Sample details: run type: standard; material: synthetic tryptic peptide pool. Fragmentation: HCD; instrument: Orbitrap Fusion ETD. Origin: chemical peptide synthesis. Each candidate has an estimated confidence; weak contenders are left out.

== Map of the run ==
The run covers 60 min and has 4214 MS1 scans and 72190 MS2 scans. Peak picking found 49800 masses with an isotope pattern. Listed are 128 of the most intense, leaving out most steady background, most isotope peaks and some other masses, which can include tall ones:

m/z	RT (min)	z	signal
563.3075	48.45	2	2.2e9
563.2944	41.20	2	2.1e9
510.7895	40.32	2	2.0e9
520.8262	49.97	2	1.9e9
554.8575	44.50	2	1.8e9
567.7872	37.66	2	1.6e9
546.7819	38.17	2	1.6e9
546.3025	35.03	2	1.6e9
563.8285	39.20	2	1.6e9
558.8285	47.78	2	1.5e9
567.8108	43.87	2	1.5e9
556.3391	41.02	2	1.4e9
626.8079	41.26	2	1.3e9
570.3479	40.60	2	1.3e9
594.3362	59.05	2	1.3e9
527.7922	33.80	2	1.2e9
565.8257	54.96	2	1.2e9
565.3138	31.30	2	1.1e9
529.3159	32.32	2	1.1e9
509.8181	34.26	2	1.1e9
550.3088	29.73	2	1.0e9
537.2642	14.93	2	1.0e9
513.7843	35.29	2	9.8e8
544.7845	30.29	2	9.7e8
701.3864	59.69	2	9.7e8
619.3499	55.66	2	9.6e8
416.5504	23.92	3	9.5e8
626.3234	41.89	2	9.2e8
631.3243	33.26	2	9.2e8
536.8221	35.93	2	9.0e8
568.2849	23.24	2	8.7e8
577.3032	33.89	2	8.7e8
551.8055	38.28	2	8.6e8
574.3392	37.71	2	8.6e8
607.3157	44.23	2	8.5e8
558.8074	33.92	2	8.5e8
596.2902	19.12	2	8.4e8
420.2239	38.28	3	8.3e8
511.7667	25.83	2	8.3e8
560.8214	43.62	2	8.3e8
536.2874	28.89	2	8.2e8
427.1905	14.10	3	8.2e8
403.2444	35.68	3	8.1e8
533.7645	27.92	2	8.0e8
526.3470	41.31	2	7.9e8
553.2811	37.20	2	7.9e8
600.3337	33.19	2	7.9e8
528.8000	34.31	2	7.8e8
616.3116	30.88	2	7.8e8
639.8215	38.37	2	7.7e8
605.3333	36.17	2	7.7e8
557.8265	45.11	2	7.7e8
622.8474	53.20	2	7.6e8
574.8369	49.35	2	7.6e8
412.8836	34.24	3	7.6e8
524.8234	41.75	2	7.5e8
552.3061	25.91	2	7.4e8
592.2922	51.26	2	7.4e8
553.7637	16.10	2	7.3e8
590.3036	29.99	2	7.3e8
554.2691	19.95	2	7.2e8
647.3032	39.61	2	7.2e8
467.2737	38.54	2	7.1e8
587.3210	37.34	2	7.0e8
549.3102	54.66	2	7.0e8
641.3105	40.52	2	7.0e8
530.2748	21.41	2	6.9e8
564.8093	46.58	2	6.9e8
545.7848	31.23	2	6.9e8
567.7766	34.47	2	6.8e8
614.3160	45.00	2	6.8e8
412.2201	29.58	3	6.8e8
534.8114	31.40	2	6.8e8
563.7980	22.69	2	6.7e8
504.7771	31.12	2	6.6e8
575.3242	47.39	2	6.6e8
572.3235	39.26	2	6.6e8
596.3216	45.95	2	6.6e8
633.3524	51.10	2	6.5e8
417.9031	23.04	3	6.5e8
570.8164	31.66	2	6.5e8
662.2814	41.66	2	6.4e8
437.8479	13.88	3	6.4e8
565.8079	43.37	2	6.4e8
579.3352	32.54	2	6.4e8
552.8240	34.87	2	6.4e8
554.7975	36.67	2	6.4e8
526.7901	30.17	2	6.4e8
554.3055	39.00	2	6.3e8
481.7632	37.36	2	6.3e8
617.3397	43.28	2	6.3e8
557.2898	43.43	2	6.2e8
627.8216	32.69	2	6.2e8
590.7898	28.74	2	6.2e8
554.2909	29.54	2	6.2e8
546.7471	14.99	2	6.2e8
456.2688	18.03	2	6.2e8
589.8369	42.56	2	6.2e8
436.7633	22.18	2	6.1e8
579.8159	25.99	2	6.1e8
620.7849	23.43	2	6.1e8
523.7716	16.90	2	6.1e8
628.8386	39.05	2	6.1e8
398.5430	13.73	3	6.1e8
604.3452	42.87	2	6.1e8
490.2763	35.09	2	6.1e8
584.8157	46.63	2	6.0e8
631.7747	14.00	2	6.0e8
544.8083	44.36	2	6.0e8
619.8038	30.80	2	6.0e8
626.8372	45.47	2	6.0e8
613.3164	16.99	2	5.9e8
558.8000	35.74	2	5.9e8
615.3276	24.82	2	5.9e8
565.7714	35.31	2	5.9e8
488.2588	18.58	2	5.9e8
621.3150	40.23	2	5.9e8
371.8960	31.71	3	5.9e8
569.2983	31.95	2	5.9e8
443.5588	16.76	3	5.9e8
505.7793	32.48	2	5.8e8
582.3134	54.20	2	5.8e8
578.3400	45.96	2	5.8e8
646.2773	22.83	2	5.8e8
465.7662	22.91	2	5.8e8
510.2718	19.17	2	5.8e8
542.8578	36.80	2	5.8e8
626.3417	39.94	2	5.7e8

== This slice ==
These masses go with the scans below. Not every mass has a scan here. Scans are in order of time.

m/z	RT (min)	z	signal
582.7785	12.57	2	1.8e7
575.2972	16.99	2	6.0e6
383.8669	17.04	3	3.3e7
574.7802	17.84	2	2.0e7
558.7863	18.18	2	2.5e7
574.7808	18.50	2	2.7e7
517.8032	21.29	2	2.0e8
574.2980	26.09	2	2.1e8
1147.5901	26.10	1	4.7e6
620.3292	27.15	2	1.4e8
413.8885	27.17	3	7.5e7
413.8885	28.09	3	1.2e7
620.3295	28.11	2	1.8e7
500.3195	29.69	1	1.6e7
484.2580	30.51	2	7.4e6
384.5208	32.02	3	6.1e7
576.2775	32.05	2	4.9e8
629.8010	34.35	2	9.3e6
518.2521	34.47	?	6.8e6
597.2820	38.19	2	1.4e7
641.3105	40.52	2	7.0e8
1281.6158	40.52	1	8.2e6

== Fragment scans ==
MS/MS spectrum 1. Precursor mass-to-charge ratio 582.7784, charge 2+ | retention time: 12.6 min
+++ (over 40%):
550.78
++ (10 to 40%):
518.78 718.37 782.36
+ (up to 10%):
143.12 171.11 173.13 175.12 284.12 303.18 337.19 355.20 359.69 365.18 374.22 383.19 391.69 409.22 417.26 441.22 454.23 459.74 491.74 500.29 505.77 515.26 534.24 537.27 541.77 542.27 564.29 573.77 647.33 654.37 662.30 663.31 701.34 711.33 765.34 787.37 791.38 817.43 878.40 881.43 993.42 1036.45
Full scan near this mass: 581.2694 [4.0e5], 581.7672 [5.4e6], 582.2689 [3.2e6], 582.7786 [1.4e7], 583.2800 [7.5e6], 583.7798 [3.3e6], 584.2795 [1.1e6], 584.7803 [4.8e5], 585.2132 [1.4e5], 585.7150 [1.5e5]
Assignment: (pyro)-QATVAM(ox)M(ox)NRK
Assignment confidence: 99%
Labelled peaks: [(417.26, "y_3"), (564.29, "y_4"), (711.33, "y_5"), (782.36, "y_6"), (391.69, "y_6(2+)"), (881.43, "y_7"), (441.22, "y_7(2+)"), (491.74, "y_8(2+)"), (284.12, "b_3"), (383.19, "b_4"), (454.23, "b_5"), (500.29, "y_4-CH4SO"), (647.33, "y_5-CH4SO"), (718.37, "y_6-CH4SO"), (765.34, "y_6-NH3"), (359.69, "y_6-CH4SO(2+)"), (817.43, "y_7-CH4SO"), (409.22, "y_7-CH4SO(2+)"), (459.74, "y_8-CH4SO(2+)"), (365.18, "b_4-H2O"), (537.27, "b_6-CH4SO"), (355.20, "a_4"), (550.78, "precursor-CH4SO(2+)"), (573.77, "precursor-H2O(2+)")]

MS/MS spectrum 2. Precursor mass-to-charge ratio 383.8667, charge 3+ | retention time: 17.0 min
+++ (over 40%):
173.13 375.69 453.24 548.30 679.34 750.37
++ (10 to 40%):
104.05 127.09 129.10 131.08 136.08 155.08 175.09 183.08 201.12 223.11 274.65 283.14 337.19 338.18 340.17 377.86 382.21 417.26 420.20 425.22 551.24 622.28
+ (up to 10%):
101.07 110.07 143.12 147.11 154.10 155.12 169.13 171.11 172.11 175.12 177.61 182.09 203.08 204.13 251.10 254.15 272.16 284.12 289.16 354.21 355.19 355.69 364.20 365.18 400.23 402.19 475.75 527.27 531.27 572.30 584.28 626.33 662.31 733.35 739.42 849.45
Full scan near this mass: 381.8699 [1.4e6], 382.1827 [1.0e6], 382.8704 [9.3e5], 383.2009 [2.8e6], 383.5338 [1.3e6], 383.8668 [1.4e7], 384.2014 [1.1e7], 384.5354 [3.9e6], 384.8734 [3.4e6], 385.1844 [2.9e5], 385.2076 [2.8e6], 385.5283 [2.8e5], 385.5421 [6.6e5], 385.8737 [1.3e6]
Assignment: QATVAMMNRK
Assignment confidence: 99%
Labelled peaks: [(147.11, "y_1"), (417.26, "y_3"), (548.30, "y_4"), (274.65, "y_4(2+)"), (679.34, "y_5"), (340.17, "y_5(2+)"), (750.37, "y_6"), (375.69, "y_6(2+)"), (849.45, "y_7"), (425.22, "y_7(2+)"), (475.75, "y_8(2+)"), (129.10, "y_1-H2O"), (531.27, "y_4-NH3"), (662.31, "y_5-NH3"), (182.09, "b_2-H2O"), (183.08, "b_2-NH3"), (283.14, "b_3-H2O"), (284.12, "b_3-NH3"), (382.21, "b_4-H2O"), (453.24, "b_5-H2O"), (584.28, "b_6-H2O"), (101.07, "a_1"), (172.11, "a_2"), (377.86, "precursor-H2O(3+)"), (143.12, "internal VA-CO"), (171.11, "internal VA"), (173.13, "internal TV-CO"), (175.09, "internal AM-CO"), (201.12, "internal TV"), (203.08, "internal AM"), (254.15, "internal ATV-H2O"), (272.16, "internal ATV"), (402.19, "internal MNR"), (104.05, "imm(M)")]

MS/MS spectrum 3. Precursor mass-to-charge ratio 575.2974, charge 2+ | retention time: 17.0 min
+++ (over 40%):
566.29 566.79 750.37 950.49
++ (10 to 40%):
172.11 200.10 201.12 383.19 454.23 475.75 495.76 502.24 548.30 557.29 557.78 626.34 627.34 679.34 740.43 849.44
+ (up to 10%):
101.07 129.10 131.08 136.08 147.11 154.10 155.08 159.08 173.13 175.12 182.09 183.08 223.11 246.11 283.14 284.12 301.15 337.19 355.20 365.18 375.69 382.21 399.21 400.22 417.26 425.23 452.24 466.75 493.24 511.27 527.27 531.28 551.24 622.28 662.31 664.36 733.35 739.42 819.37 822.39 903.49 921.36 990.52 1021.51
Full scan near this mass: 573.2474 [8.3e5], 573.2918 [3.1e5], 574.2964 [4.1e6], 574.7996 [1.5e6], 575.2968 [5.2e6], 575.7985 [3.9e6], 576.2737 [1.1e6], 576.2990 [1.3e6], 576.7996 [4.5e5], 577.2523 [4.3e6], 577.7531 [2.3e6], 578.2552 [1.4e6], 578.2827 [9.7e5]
The same neutral mass as scan 2, at another charge and at about the same time. The peaks in common include that scan's y_3, y_4, y_5, y_6, y_6(2+), y_7, y_7(2+) and y_8(2+).
Assignment: QATVAMMNRK
Assignment confidence: 99%
Labelled peaks: [(147.11, "y_1"), (417.26, "y_3"), (548.30, "y_4"), (679.34, "y_5"), (750.37, "y_6"), (375.69, "y_6(2+)"), (849.44, "y_7"), (425.23, "y_7(2+)"), (950.49, "y_8"), (475.75, "y_8(2+)"), (1021.51, "y_9"), (511.27, "y_9(2+)"), (200.10, "b_2"), (301.15, "b_3"), (400.22, "b_4"), (502.24, "b_9(2+)"), (129.10, "y_1-H2O"), (531.28, "y_4-NH3"), (662.31, "y_5-NH3"), (466.75, "y_8-H2O(2+)"), (182.09, "b_2-H2O"), (183.08, "b_2-NH3"), (283.14, "b_3-H2O"), (284.12, "b_3-NH3"), (382.21, "b_4-H2O"), (383.19, "b_4-NH3"), (454.23, "b_5-NH3"), (493.24, "b_9-H2O(2+)"), (101.07, "a_1"), (172.11, "a_2"), (566.29, "precursor-H2O(2+)"), (566.79, "precursor-NH3(2+)"), (173.13, "internal TV-CO"), (201.12, "internal TV")]

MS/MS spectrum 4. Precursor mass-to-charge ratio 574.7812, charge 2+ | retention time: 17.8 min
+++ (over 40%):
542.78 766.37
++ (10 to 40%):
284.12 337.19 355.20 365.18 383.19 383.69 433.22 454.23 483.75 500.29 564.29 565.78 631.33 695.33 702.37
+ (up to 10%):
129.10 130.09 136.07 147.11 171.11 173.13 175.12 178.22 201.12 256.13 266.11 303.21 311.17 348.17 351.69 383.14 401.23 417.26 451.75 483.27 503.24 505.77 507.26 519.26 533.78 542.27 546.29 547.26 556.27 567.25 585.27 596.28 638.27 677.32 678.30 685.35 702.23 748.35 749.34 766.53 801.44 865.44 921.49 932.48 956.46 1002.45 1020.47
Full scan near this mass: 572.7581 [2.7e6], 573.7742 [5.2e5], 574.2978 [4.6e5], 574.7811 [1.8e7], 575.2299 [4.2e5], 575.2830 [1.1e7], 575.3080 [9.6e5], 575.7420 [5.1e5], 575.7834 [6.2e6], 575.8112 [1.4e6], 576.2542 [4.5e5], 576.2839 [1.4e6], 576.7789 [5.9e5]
Compared with scan 1, the neutral mass is about 15.99 Da lighter. The peaks in common include that scan's b_3, b_4, b_5, y_3 and y_4. Moved by the same mass, divided by the ion's charge: scan 1's y_5 to 695.33, y_6 to 766.37, y_6(2+) to 383.69, y_7 to 865.44, y_7(2+) to 433.22.
Assignment: (pyro)-QATVAMM(ox)NRK
Assignment confidence: 99%
Labelled peaks: [(147.11, "y_1"), (303.21, "y_2"), (417.26, "y_3"), (564.29, "y_4"), (695.33, "y_5"), (348.17, "y_5(2+)"), (766.37, "y_6"), (383.69, "y_6(2+)"), (865.44, "y_7"), (433.22, "y_7(2+)"), (483.75, "y_8(2+)"), (519.26, "y_9(2+)"), (284.12, "b_3"), (383.19, "b_4"), (454.23, "b_5"), (585.27, "b_6"), (1002.45, "b_9"), (129.10, "y_1-H2O"), (130.09, "y_1-NH3"), (500.29, "y_4-CH4SO"), (546.29, "y_4-H2O"), (547.26, "y_4-NH3"), (631.33, "y_5-CH4SO"), (678.30, "y_5-NH3"), (702.37, "y_6-CH4SO"), (749.34, "y_6-NH3"), (351.69, "y_6-CH4SO(2+)"), (801.44, "y_7-CH4SO"), (401.23, "y_7-CH4SO(2+)"), (451.75, "y_8-CH4SO(2+)"), (266.11, "b_3-H2O"), (365.18, "b_4-H2O"), (256.13, "a_3"), (355.20, "a_4"), (542.78, "precursor-CH4SO(2+)"), (565.78, "precursor-H2O(2+)"), (171.11, "internal VA"), (173.13, "internal TV-CO"), (201.12, "internal TV")]

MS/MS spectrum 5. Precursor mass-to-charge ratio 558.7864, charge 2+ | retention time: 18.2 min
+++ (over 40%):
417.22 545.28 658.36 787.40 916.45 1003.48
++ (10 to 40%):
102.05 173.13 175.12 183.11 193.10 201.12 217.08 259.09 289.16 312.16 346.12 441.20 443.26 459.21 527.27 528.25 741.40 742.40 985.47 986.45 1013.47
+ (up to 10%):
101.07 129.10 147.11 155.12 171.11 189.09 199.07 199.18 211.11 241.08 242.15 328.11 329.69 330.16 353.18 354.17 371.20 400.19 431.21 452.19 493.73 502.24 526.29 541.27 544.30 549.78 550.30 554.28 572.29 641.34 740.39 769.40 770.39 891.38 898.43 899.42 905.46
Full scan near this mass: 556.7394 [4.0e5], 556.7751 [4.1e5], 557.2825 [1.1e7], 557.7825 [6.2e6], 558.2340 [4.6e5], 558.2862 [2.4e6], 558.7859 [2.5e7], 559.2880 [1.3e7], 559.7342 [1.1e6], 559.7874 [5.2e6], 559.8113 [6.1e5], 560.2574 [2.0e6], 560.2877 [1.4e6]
Assignment: LSEELQQNR
Assignment confidence: 99%
Labelled peaks: [(175.12, "y_1"), (289.16, "y_2"), (417.22, "y_3"), (545.28, "y_4"), (658.36, "y_5"), (329.69, "y_5(2+)"), (787.40, "y_6"), (916.45, "y_7"), (1003.48, "y_8"), (502.24, "y_8(2+)"), (201.12, "b_2"), (330.16, "b_3"), (459.21, "b_4"), (572.29, "b_5"), (400.19, "y_3-NH3"), (527.27, "y_4-H2O"), (528.25, "y_4-NH3"), (641.34, "y_5-NH3"), (769.40, "y_6-H2O"), (898.43, "y_7-H2O"), (899.42, "y_7-NH3"), (985.47, "y_8-H2O"), (986.45, "y_8-NH3"), (493.73, "y_8-NH3(2+)"), (183.11, "b_2-H2O"), (312.16, "b_3-H2O"), (441.20, "b_4-H2O"), (554.28, "b_5-H2O"), (173.13, "a_2"), (431.21, "a_4"), (544.30, "a_5"), (549.78, "precursor-H2O(2+)"), (189.09, "internal SE-CO"), (199.07, "internal SE-H2O"), (217.08, "internal SE"), (241.08, "internal EE-H2O"), (242.15, "internal LQ"), (259.09, "internal EE"), (328.11, "internal SEE-H2O"), (346.12, "internal SEE"), (353.18, "internal ELQ-H2O"), (371.20, "internal ELQ"), (101.07, "imm(Q)"), (102.05, "imm(E)")]

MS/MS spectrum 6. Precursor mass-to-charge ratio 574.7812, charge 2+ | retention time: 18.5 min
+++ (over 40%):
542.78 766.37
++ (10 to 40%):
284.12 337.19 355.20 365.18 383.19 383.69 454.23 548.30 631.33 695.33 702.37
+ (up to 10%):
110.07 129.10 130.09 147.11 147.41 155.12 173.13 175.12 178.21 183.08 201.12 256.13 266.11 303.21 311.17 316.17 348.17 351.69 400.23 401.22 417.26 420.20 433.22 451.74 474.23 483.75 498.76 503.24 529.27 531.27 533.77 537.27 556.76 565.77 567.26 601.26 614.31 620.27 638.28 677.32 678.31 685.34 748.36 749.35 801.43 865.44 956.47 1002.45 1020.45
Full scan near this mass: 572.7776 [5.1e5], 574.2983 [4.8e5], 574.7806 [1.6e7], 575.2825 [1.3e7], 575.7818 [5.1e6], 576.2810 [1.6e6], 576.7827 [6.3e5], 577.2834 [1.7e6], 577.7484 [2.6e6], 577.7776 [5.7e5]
Same precursor as scan 4. A modification may sit on another residue here, which would move the fragments between the two sites. Recurring here: scan 4's y_3, y_5, y_5(2+), y_6, y_6(2+), y_7, y_7(2+) and y_8(2+).
Assignment: (pyro)-QATVAM(ox)MNRK
Assignment confidence: 95%
Labelled peaks: [(147.11, "y_1"), (303.21, "y_2"), (417.26, "y_3"), (548.30, "y_4"), (695.33, "y_5"), (348.17, "y_5(2+)"), (766.37, "y_6"), (383.69, "y_6(2+)"), (865.44, "y_7"), (433.22, "y_7(2+)"), (483.75, "y_8(2+)"), (183.08, "b_2"), (284.12, "b_3"), (383.19, "b_4"), (454.23, "b_5"), (601.26, "b_6"), (1002.45, "b_9"), (129.10, "y_1-H2O"), (130.09, "y_1-NH3"), (400.23, "y_3-NH3"), (531.27, "y_4-NH3"), (631.33, "y_5-CH4SO"), (678.31, "y_5-NH3"), (316.17, "y_5-CH4SO(2+)"), (702.37, "y_6-CH4SO"), (749.35, "y_6-NH3"), (351.69, "y_6-CH4SO(2+)"), (801.43, "y_7-CH4SO"), (401.22, "y_7-CH4SO(2+)"), (451.74, "y_8-CH4SO(2+)"), (266.11, "b_3-H2O"), (365.18, "b_4-H2O"), (537.27, "b_6-CH4SO"), (256.13, "a_3"), (355.20, "a_4"), (542.78, "precursor-CH4SO(2+)"), (565.77, "precursor-H2O(2+)"), (173.13, "internal TV-CO"), (201.12, "internal TV")]

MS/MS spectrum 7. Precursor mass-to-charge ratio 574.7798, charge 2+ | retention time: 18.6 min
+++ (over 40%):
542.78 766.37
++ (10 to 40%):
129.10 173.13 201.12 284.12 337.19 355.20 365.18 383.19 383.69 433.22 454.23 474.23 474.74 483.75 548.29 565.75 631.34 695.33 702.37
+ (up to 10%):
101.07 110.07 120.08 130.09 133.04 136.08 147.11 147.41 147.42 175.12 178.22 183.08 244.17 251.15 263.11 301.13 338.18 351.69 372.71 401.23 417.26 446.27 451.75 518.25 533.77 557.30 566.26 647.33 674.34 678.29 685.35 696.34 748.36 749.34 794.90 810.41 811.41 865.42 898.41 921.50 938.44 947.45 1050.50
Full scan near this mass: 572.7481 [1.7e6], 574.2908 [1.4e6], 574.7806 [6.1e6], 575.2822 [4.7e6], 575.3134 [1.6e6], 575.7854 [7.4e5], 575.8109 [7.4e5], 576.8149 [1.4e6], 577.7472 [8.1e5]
The same precursor as scan 4. A modification may sit on another residue here, which would move the fragments between the two sites. Shared peaks include scan 4's b_5, y_1, y_3, y_5, y_6, y_6(2+), y_7(2+) and y_8(2+).
Assignment: (pyro)-QATVAM(ox)MNRK
Assignment confidence: 90%
Other possibilities: (pyro)-QATVAMM(ox)NRK 10%
Labelled peaks (first sequence): [(147.11, "y_1"), (417.26, "y_3"), (548.29, "y_4"), (695.33, "y_5"), (766.37, "y_6"), (383.69, "y_6(2+)"), (433.22, "y_7(2+)"), (483.75, "y_8(2+)"), (183.08, "b_2"), (284.12, "b_3"), (383.19, "b_4"), (454.23, "b_5"), (129.10, "y_1-H2O"), (130.09, "y_1-NH3"), (631.34, "y_5-CH4SO"), (702.37, "y_6-CH4SO"), (749.34, "y_6-NH3"), (351.69, "y_6-CH4SO(2+)"), (401.23, "y_7-CH4SO(2+)"), (451.75, "y_8-CH4SO(2+)"), (474.74, "y_8-H2O(2+)"), (365.18, "b_4-H2O"), (938.44, "b_9-CH4SO"), (355.20, "a_4"), (542.78, "precursor-CH4SO(2+)"), (566.26, "precursor-NH3(2+)"), (101.07, "imm(Q)"), (696.34, "y_5+i")]

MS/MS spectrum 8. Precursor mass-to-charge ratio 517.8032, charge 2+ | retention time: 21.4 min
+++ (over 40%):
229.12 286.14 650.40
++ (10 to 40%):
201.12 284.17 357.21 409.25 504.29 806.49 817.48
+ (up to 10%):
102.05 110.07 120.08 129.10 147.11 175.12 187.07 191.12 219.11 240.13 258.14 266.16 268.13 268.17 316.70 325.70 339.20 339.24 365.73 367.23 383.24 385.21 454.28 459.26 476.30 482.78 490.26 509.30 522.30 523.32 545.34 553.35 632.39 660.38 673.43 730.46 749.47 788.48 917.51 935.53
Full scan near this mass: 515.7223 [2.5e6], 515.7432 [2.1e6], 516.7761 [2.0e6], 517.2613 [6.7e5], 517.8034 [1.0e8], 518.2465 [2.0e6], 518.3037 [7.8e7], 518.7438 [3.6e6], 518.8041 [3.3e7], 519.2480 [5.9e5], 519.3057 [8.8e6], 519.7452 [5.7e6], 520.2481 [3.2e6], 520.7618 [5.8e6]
Assignment: VEGVPVAVHK
Assignment confidence: 99%
Labelled peaks: [(147.11, "y_1"), (284.17, "y_2"), (383.24, "y_3"), (454.28, "y_4"), (553.35, "y_5"), (650.40, "y_6"), (325.70, "y_6(2+)"), (749.47, "y_7"), (806.49, "y_8"), (935.53, "y_9"), (229.12, "b_2"), (286.14, "b_3"), (385.21, "b_4"), (129.10, "y_1-H2O"), (266.16, "y_2-H2O"), (917.51, "y_9-H2O"), (459.26, "y_9-H2O(2+)"), (268.13, "b_3-H2O"), (201.12, "a_2"), (258.14, "a_3"), (357.21, "a_4"), (187.07, "internal EG"), (268.17, "internal PVA"), (367.23, "internal VPVA"), (504.29, "internal PVAVH"), (102.05, "imm(E)"), (110.07, "imm(H)")]
Likely co-fragmented peptide: AFSGKGSLIR (2+), giving y_1 175.12, b_2 219.11, y_5 545.34, y_6 673.43, y_7 730.46, y_8 817.48

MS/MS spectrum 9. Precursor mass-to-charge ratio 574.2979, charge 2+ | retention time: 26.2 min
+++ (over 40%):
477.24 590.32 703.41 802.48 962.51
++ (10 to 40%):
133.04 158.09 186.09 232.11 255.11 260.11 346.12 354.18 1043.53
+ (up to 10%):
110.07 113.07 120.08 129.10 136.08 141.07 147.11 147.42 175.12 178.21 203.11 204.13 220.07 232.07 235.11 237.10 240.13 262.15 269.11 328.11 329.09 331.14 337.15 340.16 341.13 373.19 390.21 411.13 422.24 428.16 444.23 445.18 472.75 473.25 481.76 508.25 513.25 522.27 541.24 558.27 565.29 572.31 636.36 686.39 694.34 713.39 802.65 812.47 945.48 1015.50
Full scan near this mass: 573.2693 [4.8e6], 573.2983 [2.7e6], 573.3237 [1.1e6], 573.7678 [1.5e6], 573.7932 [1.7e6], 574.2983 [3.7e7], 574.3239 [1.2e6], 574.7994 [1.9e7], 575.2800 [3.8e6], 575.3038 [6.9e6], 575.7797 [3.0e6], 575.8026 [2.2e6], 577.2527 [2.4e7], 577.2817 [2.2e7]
Assignment: NAC(cam)VLLSQSR
Assignment confidence: 99%
Labelled peaks: [(175.12, "y_1"), (262.15, "y_2"), (390.21, "y_3"), (477.24, "y_4"), (590.32, "y_5"), (703.41, "y_6"), (802.48, "y_7"), (962.51, "y_8"), (481.76, "y_8(2+)"), (186.09, "b_2"), (346.12, "b_3"), (445.18, "b_4"), (558.27, "b_5"), (572.31, "y_5-H2O"), (945.48, "y_8-NH3"), (472.75, "y_8-H2O(2+)"), (473.25, "y_8-NH3(2+)"), (328.11, "b_3-H2O"), (329.09, "b_3-NH3"), (428.16, "b_4-NH3"), (541.24, "b_5-NH3"), (158.09, "a_2"), (565.29, "precursor-H2O(2+)"), (232.07, "internal AC(cam)"), (232.11, "internal C(cam)V-CO"), (260.11, "internal C(cam)V"), (331.14, "internal AC(cam)V"), (373.19, "internal C(cam)VL"), (444.23, "internal AC(cam)VL"), (133.04, "imm(C(cam))")]

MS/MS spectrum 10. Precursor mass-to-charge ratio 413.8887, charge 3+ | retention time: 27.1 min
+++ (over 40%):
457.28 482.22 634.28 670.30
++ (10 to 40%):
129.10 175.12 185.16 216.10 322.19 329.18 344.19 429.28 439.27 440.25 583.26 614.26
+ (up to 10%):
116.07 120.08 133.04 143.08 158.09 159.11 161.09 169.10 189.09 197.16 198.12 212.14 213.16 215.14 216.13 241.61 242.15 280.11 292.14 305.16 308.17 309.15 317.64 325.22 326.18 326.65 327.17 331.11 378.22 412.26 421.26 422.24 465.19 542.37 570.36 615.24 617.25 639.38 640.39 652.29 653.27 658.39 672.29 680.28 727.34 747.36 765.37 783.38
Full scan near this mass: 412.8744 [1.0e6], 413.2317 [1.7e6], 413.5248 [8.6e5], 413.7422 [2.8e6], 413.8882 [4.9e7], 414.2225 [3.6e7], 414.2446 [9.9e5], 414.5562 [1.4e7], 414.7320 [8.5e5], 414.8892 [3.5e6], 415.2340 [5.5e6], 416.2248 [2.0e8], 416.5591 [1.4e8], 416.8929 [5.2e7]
Assignment: KSQLLSTC(cam)FR
Assignment confidence: 99%
Labelled peaks: [(175.12, "y_1"), (322.19, "y_2"), (482.22, "y_3"), (241.61, "y_3(2+)"), (583.26, "y_4"), (292.14, "y_4(2+)"), (670.30, "y_5"), (783.38, "y_6"), (216.13, "b_2"), (344.19, "b_3"), (457.28, "b_4"), (570.36, "b_5"), (158.09, "y_1-NH3"), (305.16, "y_2-NH3"), (465.19, "y_3-NH3"), (652.29, "y_5-H2O"), (653.27, "y_5-NH3"), (326.65, "y_5-H2O(2+)"), (765.37, "y_6-H2O"), (198.12, "b_2-H2O"), (326.18, "b_3-H2O"), (327.17, "b_3-NH3"), (439.27, "b_4-H2O"), (440.25, "b_4-NH3"), (639.38, "b_6-H2O"), (429.28, "a_4"), (542.37, "a_5"), (161.09, "internal ST-CO"), (189.09, "internal ST"), (216.10, "internal SQ"), (242.15, "internal QL"), (329.18, "internal SQL"), (120.08, "imm(F)"), (133.04, "imm(C(cam))")]

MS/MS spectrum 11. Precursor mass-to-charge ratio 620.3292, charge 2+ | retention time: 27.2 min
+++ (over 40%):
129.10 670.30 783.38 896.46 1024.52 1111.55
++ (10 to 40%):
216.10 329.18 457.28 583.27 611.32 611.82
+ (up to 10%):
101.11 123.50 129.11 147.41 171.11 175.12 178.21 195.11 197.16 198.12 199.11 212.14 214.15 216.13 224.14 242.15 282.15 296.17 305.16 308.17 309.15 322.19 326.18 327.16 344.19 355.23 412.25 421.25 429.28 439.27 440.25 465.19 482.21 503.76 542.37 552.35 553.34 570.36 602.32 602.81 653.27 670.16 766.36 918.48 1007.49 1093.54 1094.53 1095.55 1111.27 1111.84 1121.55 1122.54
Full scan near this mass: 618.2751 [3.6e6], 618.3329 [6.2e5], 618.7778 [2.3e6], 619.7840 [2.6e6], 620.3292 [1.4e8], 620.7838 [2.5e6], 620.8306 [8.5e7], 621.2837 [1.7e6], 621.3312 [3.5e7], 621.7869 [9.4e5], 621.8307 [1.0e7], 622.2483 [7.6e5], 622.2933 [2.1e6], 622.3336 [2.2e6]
Same neutral mass as scan 10, at another charge and at about the same time. Shared peaks include that scan's b_4, b_5, y_1, y_2, y_3, y_4, y_5 and y_6.
Assignment: KSQLLSTC(cam)FR
Assignment confidence: 99%
Labelled peaks: [(175.12, "y_1"), (322.19, "y_2"), (482.21, "y_3"), (583.27, "y_4"), (670.30, "y_5"), (783.38, "y_6"), (896.46, "y_7"), (1024.52, "y_8"), (1111.55, "y_9"), (216.13, "b_2"), (344.19, "b_3"), (457.28, "b_4"), (570.36, "b_5"), (305.16, "y_2-NH3"), (465.19, "y_3-NH3"), (653.27, "y_5-NH3"), (1007.49, "y_8-NH3"), (503.76, "y_8-H2O(2+)"), (1093.54, "y_9-H2O"), (1094.53, "y_9-NH3"), (198.12, "b_2-H2O"), (199.11, "b_2-NH3"), (326.18, "b_3-H2O"), (327.16, "b_3-NH3"), (439.27, "b_4-H2O"), (440.25, "b_4-NH3"), (552.35, "b_5-H2O"), (553.34, "b_5-NH3"), (101.11, "a_1"), (429.28, "a_4"), (542.37, "a_5"), (611.32, "precursor-H2O(2+)"), (611.82, "precursor-NH3(2+)"), (214.15, "internal QL-CO"), (216.10, "internal SQ"), (242.15, "internal QL"), (329.18, "internal SQL"), (355.23, "internal QLL"), (129.11, "imm(R)"), (1095.55, "y_9-NH3+i")]

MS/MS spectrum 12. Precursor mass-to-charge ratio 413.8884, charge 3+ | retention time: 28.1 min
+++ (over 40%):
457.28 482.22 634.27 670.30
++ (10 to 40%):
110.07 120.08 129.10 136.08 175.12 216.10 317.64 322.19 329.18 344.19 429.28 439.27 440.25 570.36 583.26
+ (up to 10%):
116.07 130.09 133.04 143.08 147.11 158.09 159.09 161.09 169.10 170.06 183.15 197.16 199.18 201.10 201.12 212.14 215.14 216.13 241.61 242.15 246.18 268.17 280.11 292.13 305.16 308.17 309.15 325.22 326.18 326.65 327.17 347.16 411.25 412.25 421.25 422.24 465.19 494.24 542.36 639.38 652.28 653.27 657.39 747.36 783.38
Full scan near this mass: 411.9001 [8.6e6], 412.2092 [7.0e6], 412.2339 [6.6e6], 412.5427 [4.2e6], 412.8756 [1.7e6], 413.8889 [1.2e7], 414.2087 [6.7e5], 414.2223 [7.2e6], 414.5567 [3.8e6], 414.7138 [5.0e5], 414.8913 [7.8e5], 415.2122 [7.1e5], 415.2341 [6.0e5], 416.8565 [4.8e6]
Same neutral mass as scan 11, at another charge. Recurring here: that scan's b_4, b_5, y_1, y_2, y_3, y_4, y_5 and y_6.
Assignment: KSQLLSTC(cam)FR
Assignment confidence: 99%
Labelled peaks: [(175.12, "y_1"), (322.19, "y_2"), (482.22, "y_3"), (241.61, "y_3(2+)"), (583.26, "y_4"), (292.13, "y_4(2+)"), (670.30, "y_5"), (783.38, "y_6"), (216.13, "b_2"), (344.19, "b_3"), (457.28, "b_4"), (570.36, "b_5"), (657.39, "b_6"), (158.09, "y_1-NH3"), (305.16, "y_2-NH3"), (465.19, "y_3-NH3"), (652.28, "y_5-H2O"), (653.27, "y_5-NH3"), (326.65, "y_5-H2O(2+)"), (326.18, "b_3-H2O"), (327.17, "b_3-NH3"), (439.27, "b_4-H2O"), (440.25, "b_4-NH3"), (639.38, "b_6-H2O"), (429.28, "a_4"), (542.36, "a_5"), (201.12, "internal LS"), (216.10, "internal SQ"), (242.15, "internal QL"), (329.18, "internal SQL"), (120.08, "imm(F)"), (133.04, "imm(C(cam))")]

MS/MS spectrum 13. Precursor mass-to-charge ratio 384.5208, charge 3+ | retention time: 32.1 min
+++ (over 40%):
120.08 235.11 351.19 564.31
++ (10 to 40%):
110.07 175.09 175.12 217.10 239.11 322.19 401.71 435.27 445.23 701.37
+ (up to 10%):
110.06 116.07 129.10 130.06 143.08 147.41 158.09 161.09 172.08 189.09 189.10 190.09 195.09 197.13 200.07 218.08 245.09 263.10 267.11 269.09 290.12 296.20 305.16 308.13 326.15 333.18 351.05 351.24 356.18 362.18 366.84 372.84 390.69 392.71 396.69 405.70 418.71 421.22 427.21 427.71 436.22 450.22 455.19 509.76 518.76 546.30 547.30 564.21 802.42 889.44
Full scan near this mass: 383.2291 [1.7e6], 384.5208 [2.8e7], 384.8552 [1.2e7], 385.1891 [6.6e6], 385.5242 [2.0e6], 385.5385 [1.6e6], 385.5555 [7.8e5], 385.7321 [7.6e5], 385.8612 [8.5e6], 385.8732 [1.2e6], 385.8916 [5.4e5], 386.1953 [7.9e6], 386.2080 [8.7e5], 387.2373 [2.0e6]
Assignment: DFSTHEIFR
Assignment confidence: 99%
Labelled peaks: [(175.12, "y_1"), (322.19, "y_2"), (435.27, "y_3"), (564.31, "y_4"), (701.37, "y_5"), (351.19, "y_5(2+)"), (802.42, "y_6"), (401.71, "y_6(2+)"), (445.23, "y_7(2+)"), (518.76, "y_8(2+)"), (263.10, "b_2"), (158.09, "y_1-NH3"), (305.16, "y_2-NH3"), (546.30, "y_4-H2O"), (392.71, "y_6-H2O(2+)"), (436.22, "y_7-H2O(2+)"), (509.76, "y_8-H2O(2+)"), (245.09, "b_2-H2O"), (235.11, "a_2"), (161.09, "internal ST-CO"), (189.09, "internal ST"), (239.11, "internal TH"), (267.11, "internal HE"), (308.13, "internal STH-H2O"), (326.15, "internal STH"), (455.19, "internal STHE"), (110.07, "imm(H)"), (120.08, "imm(F)"), (547.30, "y_4-H2O+i")]

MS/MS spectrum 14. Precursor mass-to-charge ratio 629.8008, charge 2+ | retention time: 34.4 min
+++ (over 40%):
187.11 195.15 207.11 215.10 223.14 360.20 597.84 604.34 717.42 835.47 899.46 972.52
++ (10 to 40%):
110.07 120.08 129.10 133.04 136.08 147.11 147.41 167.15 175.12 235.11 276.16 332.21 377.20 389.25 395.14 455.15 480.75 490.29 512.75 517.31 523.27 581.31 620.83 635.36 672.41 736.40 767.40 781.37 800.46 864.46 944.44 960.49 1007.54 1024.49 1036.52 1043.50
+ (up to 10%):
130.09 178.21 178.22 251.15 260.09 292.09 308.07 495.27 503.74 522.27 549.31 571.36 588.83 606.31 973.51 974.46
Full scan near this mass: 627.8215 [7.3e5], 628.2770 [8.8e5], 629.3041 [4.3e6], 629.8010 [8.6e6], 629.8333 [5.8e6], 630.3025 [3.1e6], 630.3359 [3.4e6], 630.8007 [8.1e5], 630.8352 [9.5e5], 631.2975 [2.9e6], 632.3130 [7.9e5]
Assignment: SFC(cam)M(ox)LSQLTR
Assignment confidence: 99%
Labelled peaks: [(175.12, "y_1"), (276.16, "y_2"), (389.25, "y_3"), (517.31, "y_4"), (604.34, "y_5"), (717.42, "y_6"), (864.46, "y_7"), (1024.49, "y_8"), (512.75, "y_8(2+)"), (235.11, "b_2"), (395.14, "b_3"), (800.46, "y_7-CH4SO"), (960.49, "y_8-CH4SO"), (480.75, "y_8-CH4SO(2+)"), (503.74, "y_8-H2O(2+)"), (207.11, "a_2"), (120.08, "imm(F)"), (133.04, "imm(C(cam))")]

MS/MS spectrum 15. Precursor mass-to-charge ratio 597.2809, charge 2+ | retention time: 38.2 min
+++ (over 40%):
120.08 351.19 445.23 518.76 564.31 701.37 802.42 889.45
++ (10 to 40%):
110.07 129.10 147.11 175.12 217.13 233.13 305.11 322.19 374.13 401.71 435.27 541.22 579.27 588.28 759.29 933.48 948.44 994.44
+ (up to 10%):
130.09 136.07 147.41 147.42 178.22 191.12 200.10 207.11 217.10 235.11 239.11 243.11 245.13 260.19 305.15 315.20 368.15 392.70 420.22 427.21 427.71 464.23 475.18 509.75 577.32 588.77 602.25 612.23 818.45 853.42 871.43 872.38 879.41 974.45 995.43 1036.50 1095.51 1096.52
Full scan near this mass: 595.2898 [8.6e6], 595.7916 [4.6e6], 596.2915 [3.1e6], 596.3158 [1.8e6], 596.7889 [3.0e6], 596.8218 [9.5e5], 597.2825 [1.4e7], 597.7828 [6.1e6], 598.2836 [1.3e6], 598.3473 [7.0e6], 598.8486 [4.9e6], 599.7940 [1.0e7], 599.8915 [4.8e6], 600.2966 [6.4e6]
Compared with scan 13, this peptide measures about 42.01 Da heavier. The peaks in common include scan 13's y_3, y_4, y_5, y_5(2+), y_6, y_6(2+), y_7(2+) and y_8(2+). Shifted by that mass: scan 13's b_2 to 305.11.
Assignment: (ac)-DFSTHEIFR
Assignment confidence: 85%
Labelled peaks: [(175.12, "y_1"), (322.19, "y_2"), (435.27, "y_3"), (564.31, "y_4"), (701.37, "y_5"), (351.19, "y_5(2+)"), (802.42, "y_6"), (401.71, "y_6(2+)"), (889.45, "y_7"), (445.23, "y_7(2+)"), (518.76, "y_8(2+)"), (305.11, "b_2"), (759.29, "b_6"), (872.38, "b_7"), (392.70, "y_6-H2O(2+)"), (509.75, "y_8-H2O(2+)"), (374.13, "b_3-H2O"), (475.18, "b_4-H2O"), (588.28, "precursor-H2O(2+)"), (588.77, "precursor-NH3(2+)"), (207.11, "internal FS-CO"), (217.10, "internal FS-H2O"), (235.11, "internal FS"), (239.11, "internal TH"), (368.15, "internal THE"), (110.07, "imm(H)"), (120.08, "imm(F)")]

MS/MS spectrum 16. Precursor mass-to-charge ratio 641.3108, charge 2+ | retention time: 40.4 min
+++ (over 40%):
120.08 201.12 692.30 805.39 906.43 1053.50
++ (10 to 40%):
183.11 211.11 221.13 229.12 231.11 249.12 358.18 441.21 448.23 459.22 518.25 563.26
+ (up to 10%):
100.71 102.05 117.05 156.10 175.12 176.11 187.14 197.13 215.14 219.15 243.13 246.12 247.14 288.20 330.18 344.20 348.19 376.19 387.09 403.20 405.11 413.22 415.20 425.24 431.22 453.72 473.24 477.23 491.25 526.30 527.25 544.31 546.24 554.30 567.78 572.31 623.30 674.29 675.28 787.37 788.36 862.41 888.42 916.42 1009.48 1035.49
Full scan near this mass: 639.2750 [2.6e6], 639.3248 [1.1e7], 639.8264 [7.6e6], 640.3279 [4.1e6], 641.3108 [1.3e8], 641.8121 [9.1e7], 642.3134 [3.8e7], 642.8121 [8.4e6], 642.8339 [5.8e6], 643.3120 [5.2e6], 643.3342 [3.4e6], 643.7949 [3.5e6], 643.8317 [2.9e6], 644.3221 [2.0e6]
Assignment: EVFTLEDC(cam)LR
Assignment confidence: 99%
Labelled peaks: [(175.12, "y_1"), (288.20, "y_2"), (448.23, "y_3"), (563.26, "y_4"), (692.30, "y_5"), (805.39, "y_6"), (403.20, "y_6(2+)"), (906.43, "y_7"), (453.72, "y_7(2+)"), (1053.50, "y_8"), (527.25, "y_8(2+)"), (229.12, "b_2"), (376.19, "b_3"), (477.23, "b_4"), (546.24, "y_4-NH3"), (674.29, "y_5-H2O"), (675.28, "y_5-NH3"), (787.37, "y_6-H2O"), (788.36, "y_6-NH3"), (888.42, "y_7-H2O"), (1035.49, "y_8-H2O"), (518.25, "y_8-H2O(2+)"), (567.78, "y_9-H2O(2+)"), (211.11, "b_2-H2O"), (358.18, "b_3-H2O"), (459.22, "b_4-H2O"), (572.31, "b_5-H2O"), (102.05, "a_1"), (201.12, "a_2"), (348.19, "a_3"), (187.14, "internal TL-CO"), (197.13, "internal TL-H2O"), (215.14, "internal TL"), (219.15, "internal VF-CO"), (221.13, "internal FT-CO"), (231.11, "internal FT-H2O"), (243.13, "internal LE"), (247.14, "internal VF"), (249.12, "internal FT"), (387.09, "internal EDC(cam)-H2O"), (405.11, "internal EDC(cam)"), (491.25, "internal FTLE"), (120.08, "imm(F)")]

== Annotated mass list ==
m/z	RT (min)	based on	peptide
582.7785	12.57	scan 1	(pyro)-QATVAM(ox)M(ox)NRK
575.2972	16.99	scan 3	QATVAMMNRK
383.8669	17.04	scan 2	QATVAMMNRK
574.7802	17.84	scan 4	(pyro)-QATVAMM(ox)NRK
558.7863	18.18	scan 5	LSEELQQNR
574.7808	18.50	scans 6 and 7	(pyro)-QATVAM(ox)MNRK
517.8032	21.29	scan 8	VEGVPVAVHK
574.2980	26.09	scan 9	NAC(cam)VLLSQSR
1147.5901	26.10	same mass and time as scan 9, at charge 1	NAC(cam)VLLSQSR
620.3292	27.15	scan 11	KSQLLSTC(cam)FR
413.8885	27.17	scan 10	KSQLLSTC(cam)FR
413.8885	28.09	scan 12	KSQLLSTC(cam)FR
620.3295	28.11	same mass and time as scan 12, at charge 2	KSQLLSTC(cam)FR
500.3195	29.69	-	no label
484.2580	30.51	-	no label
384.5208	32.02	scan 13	DFSTHEIFR
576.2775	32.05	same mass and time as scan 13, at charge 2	DFSTHEIFR
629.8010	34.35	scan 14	SFC(cam)M(ox)LSQLTR
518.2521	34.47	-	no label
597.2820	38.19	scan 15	(ac)-DFSTHEIFR
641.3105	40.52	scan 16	EVFTLEDC(cam)LR
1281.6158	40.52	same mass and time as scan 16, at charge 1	EVFTLEDC(cam)LR